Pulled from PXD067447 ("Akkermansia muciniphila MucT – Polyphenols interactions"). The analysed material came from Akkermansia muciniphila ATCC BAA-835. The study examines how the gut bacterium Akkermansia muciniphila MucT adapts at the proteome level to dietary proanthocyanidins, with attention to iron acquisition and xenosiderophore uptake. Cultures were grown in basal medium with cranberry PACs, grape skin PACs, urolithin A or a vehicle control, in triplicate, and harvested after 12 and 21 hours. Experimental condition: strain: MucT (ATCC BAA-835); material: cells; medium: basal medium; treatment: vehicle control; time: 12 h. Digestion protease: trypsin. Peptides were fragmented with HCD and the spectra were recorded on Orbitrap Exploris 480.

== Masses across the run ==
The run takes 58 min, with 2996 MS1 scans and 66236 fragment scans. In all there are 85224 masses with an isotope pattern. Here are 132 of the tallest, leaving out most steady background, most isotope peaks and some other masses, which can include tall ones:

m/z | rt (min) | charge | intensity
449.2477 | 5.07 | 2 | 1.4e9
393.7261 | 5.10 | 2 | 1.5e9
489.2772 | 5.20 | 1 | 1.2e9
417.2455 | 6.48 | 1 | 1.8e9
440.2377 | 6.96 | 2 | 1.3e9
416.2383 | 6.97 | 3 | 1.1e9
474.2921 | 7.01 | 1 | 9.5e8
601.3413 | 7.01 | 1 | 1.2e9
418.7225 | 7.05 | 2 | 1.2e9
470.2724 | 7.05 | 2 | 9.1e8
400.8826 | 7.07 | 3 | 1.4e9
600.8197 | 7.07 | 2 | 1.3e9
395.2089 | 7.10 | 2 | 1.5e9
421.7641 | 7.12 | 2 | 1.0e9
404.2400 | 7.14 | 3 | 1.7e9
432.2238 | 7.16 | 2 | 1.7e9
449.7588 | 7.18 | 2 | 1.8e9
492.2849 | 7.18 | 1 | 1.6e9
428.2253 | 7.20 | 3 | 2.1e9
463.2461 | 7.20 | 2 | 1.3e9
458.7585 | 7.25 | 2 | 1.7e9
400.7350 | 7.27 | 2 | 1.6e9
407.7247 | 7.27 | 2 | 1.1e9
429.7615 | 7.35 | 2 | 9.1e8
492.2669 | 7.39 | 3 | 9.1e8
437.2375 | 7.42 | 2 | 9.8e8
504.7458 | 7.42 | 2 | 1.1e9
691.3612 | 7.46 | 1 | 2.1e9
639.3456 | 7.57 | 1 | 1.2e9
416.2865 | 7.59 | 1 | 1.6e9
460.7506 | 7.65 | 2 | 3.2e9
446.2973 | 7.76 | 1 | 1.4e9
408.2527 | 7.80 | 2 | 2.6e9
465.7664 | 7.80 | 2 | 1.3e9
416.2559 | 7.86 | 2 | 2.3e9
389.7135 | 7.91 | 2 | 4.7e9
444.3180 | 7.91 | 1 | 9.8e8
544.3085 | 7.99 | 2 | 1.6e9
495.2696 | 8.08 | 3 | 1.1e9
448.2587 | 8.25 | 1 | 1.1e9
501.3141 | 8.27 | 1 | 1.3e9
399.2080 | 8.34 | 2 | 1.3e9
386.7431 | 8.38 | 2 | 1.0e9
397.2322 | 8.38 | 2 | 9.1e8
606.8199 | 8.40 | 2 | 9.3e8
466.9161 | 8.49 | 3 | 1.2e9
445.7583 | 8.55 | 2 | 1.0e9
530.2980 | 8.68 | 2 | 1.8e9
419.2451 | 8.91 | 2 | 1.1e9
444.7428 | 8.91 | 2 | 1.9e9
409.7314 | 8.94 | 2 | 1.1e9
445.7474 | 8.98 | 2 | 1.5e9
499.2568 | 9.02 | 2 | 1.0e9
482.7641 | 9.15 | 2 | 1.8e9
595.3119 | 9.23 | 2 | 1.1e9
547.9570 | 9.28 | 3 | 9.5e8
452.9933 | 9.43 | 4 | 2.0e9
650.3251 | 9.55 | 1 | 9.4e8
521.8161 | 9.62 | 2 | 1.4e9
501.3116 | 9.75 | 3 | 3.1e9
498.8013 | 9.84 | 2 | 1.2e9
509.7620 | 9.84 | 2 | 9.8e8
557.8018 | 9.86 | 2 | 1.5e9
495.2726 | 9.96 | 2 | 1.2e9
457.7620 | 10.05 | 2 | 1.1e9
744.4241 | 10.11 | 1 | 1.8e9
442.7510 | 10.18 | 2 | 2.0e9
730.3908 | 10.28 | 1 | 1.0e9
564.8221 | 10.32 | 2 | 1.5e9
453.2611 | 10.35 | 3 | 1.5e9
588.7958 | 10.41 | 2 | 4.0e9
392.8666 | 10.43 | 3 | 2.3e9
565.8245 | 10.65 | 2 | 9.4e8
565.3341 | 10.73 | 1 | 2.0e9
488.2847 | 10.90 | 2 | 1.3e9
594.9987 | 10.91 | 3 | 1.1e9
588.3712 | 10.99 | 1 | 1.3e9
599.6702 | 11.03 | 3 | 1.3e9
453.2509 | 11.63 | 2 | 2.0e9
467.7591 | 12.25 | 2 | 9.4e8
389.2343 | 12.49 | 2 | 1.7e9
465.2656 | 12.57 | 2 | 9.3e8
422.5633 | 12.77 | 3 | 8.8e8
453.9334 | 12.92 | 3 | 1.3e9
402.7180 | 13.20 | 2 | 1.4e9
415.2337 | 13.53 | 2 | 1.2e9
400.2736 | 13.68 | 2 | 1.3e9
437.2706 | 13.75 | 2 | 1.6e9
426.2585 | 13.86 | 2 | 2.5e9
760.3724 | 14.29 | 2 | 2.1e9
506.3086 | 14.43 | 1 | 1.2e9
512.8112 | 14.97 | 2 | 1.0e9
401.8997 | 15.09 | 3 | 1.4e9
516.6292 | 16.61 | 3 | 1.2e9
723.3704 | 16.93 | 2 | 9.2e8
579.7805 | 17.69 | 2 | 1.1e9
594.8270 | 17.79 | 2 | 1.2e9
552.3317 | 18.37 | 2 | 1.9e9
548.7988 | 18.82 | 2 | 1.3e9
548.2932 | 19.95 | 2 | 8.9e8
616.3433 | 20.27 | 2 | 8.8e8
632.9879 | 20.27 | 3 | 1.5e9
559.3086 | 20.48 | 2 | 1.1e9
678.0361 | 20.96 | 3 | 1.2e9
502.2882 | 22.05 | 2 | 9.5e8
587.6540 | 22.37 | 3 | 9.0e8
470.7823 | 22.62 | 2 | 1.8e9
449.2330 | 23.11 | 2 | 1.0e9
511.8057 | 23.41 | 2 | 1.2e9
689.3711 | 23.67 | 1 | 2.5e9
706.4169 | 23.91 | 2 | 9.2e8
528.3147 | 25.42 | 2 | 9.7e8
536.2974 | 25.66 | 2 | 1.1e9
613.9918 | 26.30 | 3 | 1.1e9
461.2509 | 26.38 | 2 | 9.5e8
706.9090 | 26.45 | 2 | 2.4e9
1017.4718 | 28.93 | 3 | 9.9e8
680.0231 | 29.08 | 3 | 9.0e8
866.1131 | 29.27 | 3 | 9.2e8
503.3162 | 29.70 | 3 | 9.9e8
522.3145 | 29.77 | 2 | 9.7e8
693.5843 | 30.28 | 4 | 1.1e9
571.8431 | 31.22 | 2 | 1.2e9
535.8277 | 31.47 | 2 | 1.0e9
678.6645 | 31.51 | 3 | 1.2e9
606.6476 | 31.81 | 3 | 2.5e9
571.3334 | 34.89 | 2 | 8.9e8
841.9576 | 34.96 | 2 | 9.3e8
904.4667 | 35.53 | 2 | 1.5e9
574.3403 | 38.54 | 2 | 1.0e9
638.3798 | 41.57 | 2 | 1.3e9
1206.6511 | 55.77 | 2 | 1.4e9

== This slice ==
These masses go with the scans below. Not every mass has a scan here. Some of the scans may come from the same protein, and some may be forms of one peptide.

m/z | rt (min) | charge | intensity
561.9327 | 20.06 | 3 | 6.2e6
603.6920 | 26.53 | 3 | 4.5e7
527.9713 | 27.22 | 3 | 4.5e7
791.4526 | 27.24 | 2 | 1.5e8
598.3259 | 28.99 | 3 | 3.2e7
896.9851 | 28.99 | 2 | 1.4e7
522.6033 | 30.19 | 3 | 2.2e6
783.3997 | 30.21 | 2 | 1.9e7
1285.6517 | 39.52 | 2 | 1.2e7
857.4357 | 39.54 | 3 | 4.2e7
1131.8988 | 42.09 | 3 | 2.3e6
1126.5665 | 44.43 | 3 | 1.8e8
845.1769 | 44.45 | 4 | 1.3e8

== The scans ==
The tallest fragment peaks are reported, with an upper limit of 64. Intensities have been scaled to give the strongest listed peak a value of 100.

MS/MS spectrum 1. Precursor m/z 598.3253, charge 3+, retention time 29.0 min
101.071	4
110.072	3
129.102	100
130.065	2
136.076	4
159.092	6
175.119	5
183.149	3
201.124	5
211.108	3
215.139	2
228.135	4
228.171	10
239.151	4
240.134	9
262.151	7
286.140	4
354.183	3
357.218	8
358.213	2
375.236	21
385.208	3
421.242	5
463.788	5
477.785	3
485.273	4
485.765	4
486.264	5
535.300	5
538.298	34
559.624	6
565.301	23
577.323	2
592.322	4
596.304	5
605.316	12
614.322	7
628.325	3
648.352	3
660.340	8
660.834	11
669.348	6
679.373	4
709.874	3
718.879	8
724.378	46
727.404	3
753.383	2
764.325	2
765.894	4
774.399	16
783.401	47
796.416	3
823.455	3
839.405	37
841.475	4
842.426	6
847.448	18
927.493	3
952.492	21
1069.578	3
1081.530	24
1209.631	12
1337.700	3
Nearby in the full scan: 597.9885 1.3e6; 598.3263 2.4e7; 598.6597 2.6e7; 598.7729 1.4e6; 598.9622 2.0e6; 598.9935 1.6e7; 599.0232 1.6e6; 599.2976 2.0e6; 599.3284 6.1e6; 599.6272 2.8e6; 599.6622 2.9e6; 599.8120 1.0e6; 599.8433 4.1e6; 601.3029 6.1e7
Labelled peaks: [(175.12, "y1"), (262.15, "y2"), (375.24, "y3"), (538.30, "y4"), (724.38, "y5"), (839.41, "y6"), (952.49, "y7"), (1081.53, "y8"), (1209.63, "y9"), (605.32, "y9 2+"), (1337.70, "y10"), (669.35, "y10 2+"), (718.88, "y11 2+"), (783.40, "y12 2+"), (847.45, "y13 2+"), (565.30, "y13 3+"), (228.17, "b2"), (357.22, "b3"), (841.48, "b7"), (421.24, "b7 2+"), (477.79, "b8 2+"), (1069.58, "b9"), (535.30, "b9 2+"), (709.87, "b11 2+"), (358.21, "y3-NH3"), (354.18, "y5-NH3 2+"), (596.30, "y9-H2O 2+"), (660.34, "y10-H2O 2+"), (660.83, "y10-NH3 2+"), (774.40, "y12-H2O 2+"), (592.32, "prec-H2O 3+"), (201.12, "int. LS"), (228.14, "int. VQ"), (485.27, "int. KEVQ"), (101.07, "immonium Q"), (136.08, "immonium Y"), (159.09, "immonium W")]
Suggested sequence: VKEVQKEIDWYLSR
How sure: 99%
Source protein: Aminoglycoside phosphotransferase domain-containing protein (Amuc_0030, B2UL88)

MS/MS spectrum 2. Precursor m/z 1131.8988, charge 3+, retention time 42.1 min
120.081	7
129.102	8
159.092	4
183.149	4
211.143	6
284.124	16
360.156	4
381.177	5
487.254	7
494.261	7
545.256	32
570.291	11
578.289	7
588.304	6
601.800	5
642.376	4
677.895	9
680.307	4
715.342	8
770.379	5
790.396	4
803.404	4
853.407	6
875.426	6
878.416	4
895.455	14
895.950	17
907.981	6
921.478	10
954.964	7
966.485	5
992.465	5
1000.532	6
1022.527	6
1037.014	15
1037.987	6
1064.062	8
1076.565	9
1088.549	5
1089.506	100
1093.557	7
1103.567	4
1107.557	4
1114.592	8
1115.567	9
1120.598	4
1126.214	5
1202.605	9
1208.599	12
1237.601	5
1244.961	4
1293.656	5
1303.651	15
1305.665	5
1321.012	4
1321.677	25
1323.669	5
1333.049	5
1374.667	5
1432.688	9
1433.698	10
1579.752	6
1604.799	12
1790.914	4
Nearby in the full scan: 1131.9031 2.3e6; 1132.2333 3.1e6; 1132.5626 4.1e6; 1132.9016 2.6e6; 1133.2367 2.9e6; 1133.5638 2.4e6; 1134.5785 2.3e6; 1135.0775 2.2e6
Labelled peaks: [(578.29, "y5"), (878.42, "y7"), (992.47, "y8"), (1089.51, "y9"), (545.26, "y9 2+"), (1202.61, "y10"), (601.80, "y10 2+"), (1303.65, "y11"), (1432.69, "y12"), (1579.75, "y13"), (895.46, "y15 2+"), (1037.01, "y18 2+"), (1293.66, "y23 2+"), (680.31, "b6"), (921.48, "b8"), (1022.53, "b9"), (1093.56, "b10"), (1208.60, "b11"), (1321.68, "b12"), (1604.80, "b15"), (907.98, "b17 2+"), (790.40, "b7-H2O"), (1323.67, "b24-NH3 2+"), (1126.21, "prec-NH3 3+"), (183.15, "int. LP-CO"), (211.14, "int. LP"), (284.12, "int. PGE"), (381.18, "int. PGEP"), (487.25, "int. EPLF"), (494.26, "int. PGEPL"), (588.30, "int. PLFET"), (120.08, "immonium F"), (895.95, "y15 2+ iso1"), (1433.70, "y12 iso1")]
Suggested sequence: AFGEFQKLTADLPGEPLFETIPNFH[+15.9949]NTTSR
How sure: 60%
Source protein: Aminoglycoside phosphotransferase domain-containing protein (Amuc_0030, B2UL88), if the peptide is right

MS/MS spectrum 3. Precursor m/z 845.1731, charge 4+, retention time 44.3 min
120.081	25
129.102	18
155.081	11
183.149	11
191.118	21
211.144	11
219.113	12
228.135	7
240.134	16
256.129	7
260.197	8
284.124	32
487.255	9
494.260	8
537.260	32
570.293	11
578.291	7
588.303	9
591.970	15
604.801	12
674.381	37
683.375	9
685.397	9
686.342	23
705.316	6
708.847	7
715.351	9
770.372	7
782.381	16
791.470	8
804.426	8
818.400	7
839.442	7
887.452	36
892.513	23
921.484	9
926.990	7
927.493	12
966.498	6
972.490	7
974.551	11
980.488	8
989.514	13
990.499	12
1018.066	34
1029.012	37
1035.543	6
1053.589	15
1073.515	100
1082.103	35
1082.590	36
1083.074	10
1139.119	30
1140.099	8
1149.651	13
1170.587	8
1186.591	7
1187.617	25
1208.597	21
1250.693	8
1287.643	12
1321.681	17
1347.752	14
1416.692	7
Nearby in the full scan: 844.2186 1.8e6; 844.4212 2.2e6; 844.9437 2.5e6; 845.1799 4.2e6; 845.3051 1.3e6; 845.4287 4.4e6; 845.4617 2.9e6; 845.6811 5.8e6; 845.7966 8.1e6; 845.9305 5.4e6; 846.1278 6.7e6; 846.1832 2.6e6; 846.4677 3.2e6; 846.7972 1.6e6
Labelled peaks: [(578.29, "y5"), (715.35, "y6"), (1073.52, "y9"), (537.26, "y9 2+"), (1186.59, "y10"), (1287.64, "y11"), (1416.69, "y12"), (708.85, "y12 2+"), (782.38, "y13 2+"), (887.45, "y15 2+"), (591.97, "y15 3+"), (980.49, "y17 2+"), (1029.01, "y18 2+"), (686.34, "y18 3+"), (219.11, "b2"), (921.48, "b8"), (1208.60, "b11"), (604.80, "b11 2+"), (1321.68, "b12"), (972.49, "b18-H2O 2+"), (191.12, "a2"), (155.08, "int. PG"), (183.15, "int. LP-CO"), (211.14, "int. LP"), (284.12, "int. PGE"), (487.26, "int. EPLF"), (494.26, "int. PGEPL"), (588.30, "int. PLFET"), (120.08, "immonium F")]
Suggested sequence: AFGEFQKLTADLPGEPLFETIPNFHNTTSR
How sure: 90%
Source protein: Aminoglycoside phosphotransferase domain-containing protein (Amuc_0030, B2UL88)
Another precursor seems to contribute: GSLNGASFRVPTPTGSLTDFVAVLK/3 at m/z 845.46, with y2 260.20, y7 791.47, y8 892.51, b10 989.51, y11 1149.65, b12 1187.62, y12 1250.69, y13 1347.75

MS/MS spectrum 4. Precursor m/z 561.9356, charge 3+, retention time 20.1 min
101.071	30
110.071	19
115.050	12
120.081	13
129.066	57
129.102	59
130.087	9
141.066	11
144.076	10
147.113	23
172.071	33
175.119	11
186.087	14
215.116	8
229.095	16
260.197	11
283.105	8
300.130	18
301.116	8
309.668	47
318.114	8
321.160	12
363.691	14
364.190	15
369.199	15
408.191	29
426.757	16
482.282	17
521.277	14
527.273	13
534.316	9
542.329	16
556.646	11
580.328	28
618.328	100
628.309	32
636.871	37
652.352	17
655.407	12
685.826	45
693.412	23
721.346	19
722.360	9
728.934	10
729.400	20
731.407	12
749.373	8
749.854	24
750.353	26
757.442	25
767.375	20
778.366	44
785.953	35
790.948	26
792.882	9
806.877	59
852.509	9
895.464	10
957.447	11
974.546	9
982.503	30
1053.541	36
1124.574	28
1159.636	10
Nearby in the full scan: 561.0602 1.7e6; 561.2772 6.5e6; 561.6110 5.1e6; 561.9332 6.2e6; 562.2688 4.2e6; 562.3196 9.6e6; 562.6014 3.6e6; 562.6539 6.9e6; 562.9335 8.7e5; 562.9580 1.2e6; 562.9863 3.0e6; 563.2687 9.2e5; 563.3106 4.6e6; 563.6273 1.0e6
Labelled peaks: [(147.11, "y1"), (982.50, "y8"), (1053.54, "y9"), (527.27, "y9 2+"), (1124.57, "y10"), (778.37, "y13 2+"), (129.10, "y1-H2O"), (130.09, "y1-NH3"), (101.07, "a1"), (120.08, "immonium F")]
Suggested sequence: QC[+71.0371]QEAARAFGEFQK
How sure: 40%
Source protein: Aminoglycoside phosphotransferase domain-containing protein (Amuc_0030, B2UL88), if the peptide is right

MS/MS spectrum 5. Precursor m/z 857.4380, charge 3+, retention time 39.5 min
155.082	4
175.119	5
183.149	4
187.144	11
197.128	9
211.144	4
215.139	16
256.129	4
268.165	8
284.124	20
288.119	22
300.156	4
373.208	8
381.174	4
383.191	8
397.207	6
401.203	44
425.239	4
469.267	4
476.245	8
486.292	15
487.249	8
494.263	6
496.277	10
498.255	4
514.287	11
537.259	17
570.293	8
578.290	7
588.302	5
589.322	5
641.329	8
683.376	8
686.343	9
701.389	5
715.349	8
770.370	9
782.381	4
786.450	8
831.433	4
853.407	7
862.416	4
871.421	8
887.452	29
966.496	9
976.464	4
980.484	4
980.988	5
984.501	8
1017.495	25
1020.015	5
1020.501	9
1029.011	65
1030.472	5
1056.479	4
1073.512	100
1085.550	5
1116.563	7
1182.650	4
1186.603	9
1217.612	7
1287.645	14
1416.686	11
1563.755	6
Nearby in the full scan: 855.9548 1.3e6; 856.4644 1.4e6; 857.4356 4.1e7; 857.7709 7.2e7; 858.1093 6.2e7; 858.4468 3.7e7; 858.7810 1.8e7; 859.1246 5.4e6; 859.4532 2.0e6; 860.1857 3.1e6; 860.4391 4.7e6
Against scan 3, this peptide measures about 807.37 Da lighter. Shared peaks include scan 3's y9 2+, y10, y11, y12, y13 2+, y15 2+, y17 2+ and y18 2+.
Labelled peaks: [(175.12, "y1"), (578.29, "y5"), (715.35, "y6"), (862.42, "y7"), (976.46, "y8"), (1073.51, "y9"), (537.26, "y9 2+"), (1186.60, "y10"), (1287.65, "y11"), (1416.69, "y12"), (1563.76, "y13"), (782.38, "y13 2+"), (887.45, "y15 2+"), (980.48, "y17 2+"), (1029.01, "y18 2+"), (1085.55, "y19 2+"), (215.14, "b2"), (401.20, "b4"), (514.29, "b5"), (1056.48, "y9-NH3"), (1020.50, "y18-NH3 2+"), (197.13, "b2-H2O"), (268.17, "b3-H2O"), (383.19, "b4-H2O"), (496.28, "b5-H2O"), (187.14, "a2"), (373.21, "a4"), (486.29, "a5"), (155.08, "int. PG"), (183.15, "int. LP-CO"), (211.14, "int. LP"), (284.12, "int. PGE"), (288.12, "int. TAD"), (300.16, "int. ADL"), (381.17, "int. PGEP"), (397.21, "int. ADLP"), (494.26, "int. PGEPL"), (588.30, "int. PLFET"), (641.33, "int. PGEPLF"), (701.39, "int. PLFETI"), (980.99, "y17 2+ iso1")]
Suggested sequence: LTADLPGEPLFETIPNFHNTTSR
How sure: 99%
Source protein: Aminoglycoside phosphotransferase domain-containing protein (Amuc_0030, B2UL88)
Another precursor seems to contribute: GKLSWTLPEGITATVEGNQLSVDR/3 at m/z 857.79, with y4 476.25, b7 786.45, y7 831.43, y9 1017.50, y10 1116.56, b11 1182.65, y11 1217.61

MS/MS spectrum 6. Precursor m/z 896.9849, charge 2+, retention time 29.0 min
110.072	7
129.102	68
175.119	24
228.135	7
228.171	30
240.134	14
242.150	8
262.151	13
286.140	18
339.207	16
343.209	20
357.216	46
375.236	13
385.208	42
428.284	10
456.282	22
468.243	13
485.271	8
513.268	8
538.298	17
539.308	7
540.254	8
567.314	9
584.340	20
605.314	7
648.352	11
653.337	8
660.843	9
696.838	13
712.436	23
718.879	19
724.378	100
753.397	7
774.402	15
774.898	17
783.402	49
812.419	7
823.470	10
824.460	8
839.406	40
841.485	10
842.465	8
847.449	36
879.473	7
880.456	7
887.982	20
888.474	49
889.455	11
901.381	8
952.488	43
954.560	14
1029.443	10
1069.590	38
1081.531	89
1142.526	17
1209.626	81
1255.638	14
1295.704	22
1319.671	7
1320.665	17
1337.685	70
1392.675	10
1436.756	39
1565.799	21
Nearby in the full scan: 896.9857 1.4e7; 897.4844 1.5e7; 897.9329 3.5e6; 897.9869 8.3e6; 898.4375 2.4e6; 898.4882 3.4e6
The same neutral mass as scan 1, at another charge and at about the same time. The peaks in common include that scan's y7, y8, y9, y9 2+, y10, y11 2+, y12 2+ and y13 2+.
Labelled peaks: [(175.12, "y1"), (262.15, "y2"), (375.24, "y3"), (538.30, "y4"), (724.38, "y5"), (839.41, "y6"), (952.49, "y7"), (1081.53, "y8"), (1209.63, "y9"), (605.31, "y9 2+"), (1337.69, "y10"), (1436.76, "y11"), (718.88, "y11 2+"), (1565.80, "y12"), (783.40, "y12 2+"), (847.45, "y13 2+"), (228.17, "b2"), (357.22, "b3"), (456.28, "b4"), (584.34, "b5"), (712.44, "b6"), (841.49, "b7"), (954.56, "b8"), (1069.59, "b9"), (1319.67, "y10-H2O"), (1320.67, "y10-NH3"), (774.40, "y12-H2O 2+"), (339.21, "b3-H2O"), (567.31, "b5-NH3"), (823.47, "b7-H2O"), (824.46, "b7-NH3"), (428.28, "a4"), (887.98, "prec-H2O 2+"), (888.47, "prec-NH3 2+"), (228.14, "int. VQ"), (485.27, "int. KEVQ"), (774.90, "y12-H2O 2+ iso1")]
Suggested sequence: VKEVQKEIDWYLSR
How sure: 99%
Source protein: Aminoglycoside phosphotransferase domain-containing protein (Amuc_0030, B2UL88)

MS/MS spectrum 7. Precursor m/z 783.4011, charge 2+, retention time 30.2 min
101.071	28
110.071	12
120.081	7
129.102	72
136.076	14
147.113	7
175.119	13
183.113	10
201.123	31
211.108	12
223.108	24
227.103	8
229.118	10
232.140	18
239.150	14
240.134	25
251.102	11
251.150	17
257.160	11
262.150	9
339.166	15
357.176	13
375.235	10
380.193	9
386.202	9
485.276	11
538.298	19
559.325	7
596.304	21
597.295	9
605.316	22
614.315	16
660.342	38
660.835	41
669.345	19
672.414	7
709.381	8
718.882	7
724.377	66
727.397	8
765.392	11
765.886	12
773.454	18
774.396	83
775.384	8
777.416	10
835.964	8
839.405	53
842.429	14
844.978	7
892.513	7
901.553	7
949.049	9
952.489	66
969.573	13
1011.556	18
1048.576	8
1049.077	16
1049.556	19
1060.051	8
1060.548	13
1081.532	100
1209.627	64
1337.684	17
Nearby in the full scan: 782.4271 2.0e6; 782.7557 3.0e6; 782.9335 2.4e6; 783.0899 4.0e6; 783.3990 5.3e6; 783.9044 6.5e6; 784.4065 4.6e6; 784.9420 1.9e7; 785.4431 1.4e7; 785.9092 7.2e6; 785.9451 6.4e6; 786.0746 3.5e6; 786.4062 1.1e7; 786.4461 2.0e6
Relative to scan 1, this peptide measures about 227.17 Da lighter. Recurring here: that scan's y6, y7, y8, y9, y9 2+, y10, y10 2+ and y11 2+. Moved by the same mass: that scan's b7 to 614.32 (b5 here), b9 to 842.43 (b7 here).
Labelled peaks: [(175.12, "y1"), (262.15, "y2"), (375.24, "y3"), (538.30, "y4"), (724.38, "y5"), (839.41, "y6"), (952.49, "y7"), (1081.53, "y8"), (1209.63, "y9"), (605.32, "y9 2+"), (1337.68, "y10"), (669.35, "y10 2+"), (718.88, "y11 2+"), (229.12, "b2"), (357.18, "b3"), (485.28, "b4"), (614.32, "b5"), (727.40, "b6"), (842.43, "b7"), (660.34, "y10-H2O 2+"), (660.84, "y10-NH3 2+"), (211.11, "b2-H2O"), (339.17, "b3-H2O"), (596.30, "b5-H2O"), (201.12, "a2"), (774.40, "prec-H2O 2+"), (257.16, "int. QK"), (386.20, "int. QKE"), (101.07, "immonium Q"), (136.08, "immonium Y")]
Suggested sequence: EVQKEIDWYLSR
How sure: 99%
Source protein: Aminoglycoside phosphotransferase domain-containing protein (Amuc_0030, B2UL88)

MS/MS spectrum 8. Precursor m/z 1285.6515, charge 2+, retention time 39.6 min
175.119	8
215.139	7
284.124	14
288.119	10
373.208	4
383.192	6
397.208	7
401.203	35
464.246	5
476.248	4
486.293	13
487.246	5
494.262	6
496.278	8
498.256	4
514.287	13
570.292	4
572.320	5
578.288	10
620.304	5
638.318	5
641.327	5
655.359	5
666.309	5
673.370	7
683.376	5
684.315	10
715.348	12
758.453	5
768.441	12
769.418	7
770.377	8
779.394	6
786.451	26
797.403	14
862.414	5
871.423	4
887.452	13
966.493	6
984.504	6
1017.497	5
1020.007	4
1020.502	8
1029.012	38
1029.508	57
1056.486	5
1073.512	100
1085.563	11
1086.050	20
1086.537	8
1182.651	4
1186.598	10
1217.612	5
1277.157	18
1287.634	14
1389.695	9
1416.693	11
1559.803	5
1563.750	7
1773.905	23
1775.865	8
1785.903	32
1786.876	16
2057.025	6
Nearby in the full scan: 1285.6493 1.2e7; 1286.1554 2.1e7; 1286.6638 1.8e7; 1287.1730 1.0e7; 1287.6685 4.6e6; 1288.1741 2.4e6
Same neutral mass as scan 5, at another charge and at about the same time. The peaks in common include that scan's y9, y10, y11, y12, y13, y15 2+, y18 2+ and y19 2+.
Labelled peaks: [(175.12, "y1"), (464.25, "y4"), (578.29, "y5"), (715.35, "y6"), (862.41, "y7"), (1073.51, "y9"), (1186.60, "y10"), (1287.63, "y11"), (1416.69, "y12"), (1563.75, "y13"), (1773.91, "y15"), (887.45, "y15 2+"), (2057.03, "y18"), (1029.01, "y18 2+"), (1085.56, "y19 2+"), (215.14, "b2"), (401.20, "b4"), (514.29, "b5"), (797.40, "b8"), (1056.49, "y9-NH3"), (1020.01, "y18-H2O 2+"), (1020.50, "y18-NH3 2+"), (383.19, "b4-H2O"), (496.28, "b5-H2O"), (779.39, "b8-H2O"), (373.21, "a4"), (486.29, "a5"), (284.12, "int. PGE"), (288.12, "int. TAD"), (397.21, "int. ADLP"), (494.26, "int. PGEPL"), (641.33, "int. PGEPLF"), (1029.51, "y18 2+ iso1")]
Suggested sequence: LTADLPGEPLFETIPNFHNTTSR
How sure: 99%
Source protein: Aminoglycoside phosphotransferase domain-containing protein (Amuc_0030, B2UL88)
Another precursor seems to contribute: GKLSWTLPEGITATVEGNQLSVDR/2 at m/z 1286.18, with y4 476.25, b5 572.32, b6 673.37, b7 786.45, y9 1017.50, b11 1182.65, y11 1217.61, y13 1389.70, y15 1559.80, y17 1785.90

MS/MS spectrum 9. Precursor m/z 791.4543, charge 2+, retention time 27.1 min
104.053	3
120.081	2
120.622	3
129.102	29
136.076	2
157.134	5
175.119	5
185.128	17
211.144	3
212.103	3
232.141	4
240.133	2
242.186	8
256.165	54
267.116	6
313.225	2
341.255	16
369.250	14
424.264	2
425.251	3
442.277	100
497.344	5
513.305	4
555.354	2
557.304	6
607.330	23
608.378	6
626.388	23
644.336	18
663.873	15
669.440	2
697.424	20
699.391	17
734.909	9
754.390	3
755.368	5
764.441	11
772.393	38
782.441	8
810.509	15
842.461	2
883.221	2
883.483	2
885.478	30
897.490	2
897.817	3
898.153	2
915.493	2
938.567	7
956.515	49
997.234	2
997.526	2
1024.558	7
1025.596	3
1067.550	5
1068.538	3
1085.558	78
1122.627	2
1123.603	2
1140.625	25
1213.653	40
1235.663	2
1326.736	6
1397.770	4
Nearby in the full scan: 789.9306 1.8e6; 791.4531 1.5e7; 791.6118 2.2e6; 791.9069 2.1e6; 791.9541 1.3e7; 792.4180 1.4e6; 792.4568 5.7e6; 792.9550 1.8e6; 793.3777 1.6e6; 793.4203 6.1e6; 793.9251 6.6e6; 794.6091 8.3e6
Labelled peaks: [(175.12, "y1"), (232.14, "y2"), (442.28, "y4"), (557.30, "y5"), (644.34, "y6"), (772.39, "y7"), (885.48, "y8"), (956.52, "y9"), (1085.56, "y10"), (1213.65, "y11"), (607.33, "y11 2+"), (1326.74, "y12"), (663.87, "y12 2+"), (1397.77, "y13"), (699.39, "y13 2+"), (734.91, "y14 2+"), (185.13, "b2"), (256.17, "b3"), (369.25, "b4"), (497.34, "b5"), (626.39, "b6"), (697.42, "b7"), (810.51, "b8"), (938.57, "b9"), (1025.60, "b10"), (513.31, "b10 2+"), (1140.63, "b11"), (424.26, "y4-H2O"), (425.25, "y4-NH3"), (754.39, "y7-H2O"), (755.37, "y7-NH3"), (1067.55, "y10-H2O"), (1068.54, "y10-NH3"), (608.38, "b6-H2O"), (1123.60, "b11-NH3"), (157.13, "a2"), (341.26, "a4"), (782.44, "prec-H2O 2+"), (211.14, "int. PL"), (242.19, "int. LK"), (313.23, "int. ALK")]
Suggested sequence: LAALKEAIQSDPLGR
How sure: 99%
Source protein: Aminoglycoside phosphotransferase domain-containing protein (Amuc_0030, B2UL88)

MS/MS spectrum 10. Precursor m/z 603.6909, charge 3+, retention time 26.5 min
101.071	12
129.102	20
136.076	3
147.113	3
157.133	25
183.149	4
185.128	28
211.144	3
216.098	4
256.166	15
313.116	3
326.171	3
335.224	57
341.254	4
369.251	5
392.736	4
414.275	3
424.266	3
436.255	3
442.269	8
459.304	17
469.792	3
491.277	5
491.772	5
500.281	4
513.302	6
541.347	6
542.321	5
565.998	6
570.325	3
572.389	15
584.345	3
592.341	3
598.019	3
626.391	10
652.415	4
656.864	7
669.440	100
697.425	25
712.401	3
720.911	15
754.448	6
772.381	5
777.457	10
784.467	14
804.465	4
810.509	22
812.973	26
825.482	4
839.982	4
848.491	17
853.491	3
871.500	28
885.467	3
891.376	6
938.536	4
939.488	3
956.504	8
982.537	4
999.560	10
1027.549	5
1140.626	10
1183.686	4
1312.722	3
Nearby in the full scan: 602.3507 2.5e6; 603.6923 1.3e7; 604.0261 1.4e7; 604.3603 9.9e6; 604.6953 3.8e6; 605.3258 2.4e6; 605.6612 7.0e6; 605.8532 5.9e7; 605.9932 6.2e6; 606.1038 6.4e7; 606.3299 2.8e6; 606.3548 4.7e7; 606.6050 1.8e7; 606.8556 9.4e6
Relative to scan 9, the neutral mass is about 227.16 Da heavier. The peaks in common include scan 9's b2, b3, b4, b6, b7, b8, b10 2+ and b11. Moved by the same mass: scan 9's y2 to 459.30 (y4 here), y4 to 669.44 (y6 here), y5 to 784.47 (y7 here), y6 to 871.50 (y8 here), y7 to 999.56 (y9 here).
Labelled peaks: [(147.11, "y1"), (459.30, "y4"), (572.39, "y5"), (669.44, "y6"), (335.22, "y6 2+"), (784.47, "y7"), (392.74, "y7 2+"), (871.50, "y8"), (436.26, "y8 2+"), (999.56, "y9"), (500.28, "y9 2+"), (1183.69, "y11"), (592.34, "y11 2+"), (1312.72, "y12"), (656.86, "y12 2+"), (720.91, "y13 2+"), (777.46, "y14 2+"), (812.97, "y15 2+"), (542.32, "y15 3+"), (848.49, "y16 2+"), (566.00, "y16 3+"), (185.13, "b2"), (256.17, "b3"), (369.25, "b4"), (626.39, "b6"), (697.43, "b7"), (810.51, "b8"), (469.79, "b9 2+"), (513.30, "b10 2+"), (1140.63, "b11"), (129.10, "y1-H2O"), (652.42, "y6-NH3"), (853.49, "y8-H2O"), (982.54, "y9-NH3"), (491.28, "y9-H2O 2+"), (491.77, "y9-NH3 2+"), (712.40, "y13-NH3 2+"), (804.47, "y15-NH3 2+"), (839.98, "y16-NH3 2+"), (157.13, "a2"), (341.25, "a4"), (598.02, "prec-NH3 3+"), (183.15, "int. PL-CO"), (211.14, "int. PL"), (216.10, "int. QS"), (326.17, "int. DPL"), (424.27, "int. PLGR"), (442.27, "int. ALKE"), (101.07, "immonium Q")]
Suggested sequence: LAALKEAIQSDPLGRVK
How sure: 99%
Source protein: Aminoglycoside phosphotransferase domain-containing protein (Amuc_0030, B2UL88)

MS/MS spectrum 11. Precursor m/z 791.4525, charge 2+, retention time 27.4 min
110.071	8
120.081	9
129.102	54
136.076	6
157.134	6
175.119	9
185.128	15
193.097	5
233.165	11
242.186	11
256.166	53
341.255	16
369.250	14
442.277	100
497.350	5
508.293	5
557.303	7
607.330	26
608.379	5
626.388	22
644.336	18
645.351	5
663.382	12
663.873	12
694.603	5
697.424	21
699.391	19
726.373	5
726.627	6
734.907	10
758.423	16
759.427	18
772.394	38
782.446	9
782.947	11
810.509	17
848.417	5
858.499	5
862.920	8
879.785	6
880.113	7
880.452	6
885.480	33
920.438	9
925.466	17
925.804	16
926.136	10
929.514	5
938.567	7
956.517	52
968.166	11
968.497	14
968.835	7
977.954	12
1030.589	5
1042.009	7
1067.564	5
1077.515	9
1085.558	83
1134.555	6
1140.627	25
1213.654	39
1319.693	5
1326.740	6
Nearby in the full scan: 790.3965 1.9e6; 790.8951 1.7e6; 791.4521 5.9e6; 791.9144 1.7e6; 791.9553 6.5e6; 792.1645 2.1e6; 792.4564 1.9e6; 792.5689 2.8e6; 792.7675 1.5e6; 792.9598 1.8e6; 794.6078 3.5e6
Same precursor as scan 9 and at about the same time. Recurring here: that scan's y9, y10, y11, y11 2+, y12, y12 2+, y13 2+ and y14 2+.
Labelled peaks: [(175.12, "y1"), (442.28, "y4"), (557.30, "y5"), (644.34, "y6"), (772.39, "y7"), (885.48, "y8"), (956.52, "y9"), (1085.56, "y10"), (1213.65, "y11"), (607.33, "y11 2+"), (1326.74, "y12"), (663.87, "y12 2+"), (699.39, "y13 2+"), (734.91, "y14 2+"), (185.13, "b2"), (256.17, "b3"), (369.25, "b4"), (626.39, "b6"), (697.42, "b7"), (810.51, "b8"), (938.57, "b9"), (1140.63, "b11"), (608.38, "b6-H2O"), (157.13, "a2"), (341.26, "a4"), (782.45, "prec-H2O 2+"), (242.19, "int. LK"), (782.95, "prec-H2O 2+ iso1")]
Suggested sequence: LAALKEAIQSDPLGR
How sure: 99%
Source protein: Aminoglycoside phosphotransferase domain-containing protein (Amuc_0030, B2UL88)

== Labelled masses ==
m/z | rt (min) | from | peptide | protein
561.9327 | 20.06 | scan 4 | QC[+71.0371]QEAARAFGEFQK (only a guess) | Aminoglycoside phosphotransferase domain-containing protein (B2UL88), if the peptide is right
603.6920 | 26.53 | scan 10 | LAALKEAIQSDPLGRVK | Aminoglycoside phosphotransferase domain-containing protein (B2UL88)
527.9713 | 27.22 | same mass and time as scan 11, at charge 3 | LAALKEAIQSDPLGR | Aminoglycoside phosphotransferase domain-containing protein (B2UL88)
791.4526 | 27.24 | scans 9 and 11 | LAALKEAIQSDPLGR | Aminoglycoside phosphotransferase domain-containing protein (B2UL88)
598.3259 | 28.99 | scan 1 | VKEVQKEIDWYLSR | Aminoglycoside phosphotransferase domain-containing protein (B2UL88)
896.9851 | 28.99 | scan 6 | VKEVQKEIDWYLSR | Aminoglycoside phosphotransferase domain-containing protein (B2UL88)
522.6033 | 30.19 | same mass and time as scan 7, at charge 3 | EVQKEIDWYLSR | Aminoglycoside phosphotransferase domain-containing protein (B2UL88)
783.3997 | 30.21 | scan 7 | EVQKEIDWYLSR | Aminoglycoside phosphotransferase domain-containing protein (B2UL88)
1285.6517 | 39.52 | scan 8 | LTADLPGEPLFETIPNFHNTTSR | Aminoglycoside phosphotransferase domain-containing protein (B2UL88)
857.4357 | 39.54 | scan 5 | LTADLPGEPLFETIPNFHNTTSR | Aminoglycoside phosphotransferase domain-containing protein (B2UL88)
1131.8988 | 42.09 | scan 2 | AFGEFQKLTADLPGEPLFETIPNFH[+15.9949]NTTSR (uncertain) | Aminoglycoside phosphotransferase domain-containing protein (B2UL88), if the peptide is right
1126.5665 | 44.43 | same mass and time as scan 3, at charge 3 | AFGEFQKLTADLPGEPLFETIPNFHNTTSR | Aminoglycoside phosphotransferase domain-containing protein (B2UL88)
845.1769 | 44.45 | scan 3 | AFGEFQKLTADLPGEPLFETIPNFHNTTSR | Aminoglycoside phosphotransferase domain-containing protein (B2UL88)

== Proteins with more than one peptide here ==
- Scans 1, 3, 5, 6, 7, 8, 9, 10 and 11: 6 peptides of Aminoglycoside phosphotransferase domain-containing protein (Amuc_0030, B2UL88). These scans cover residues 136-194 of its 364 residues. Scans 2 and 4 may belong here too.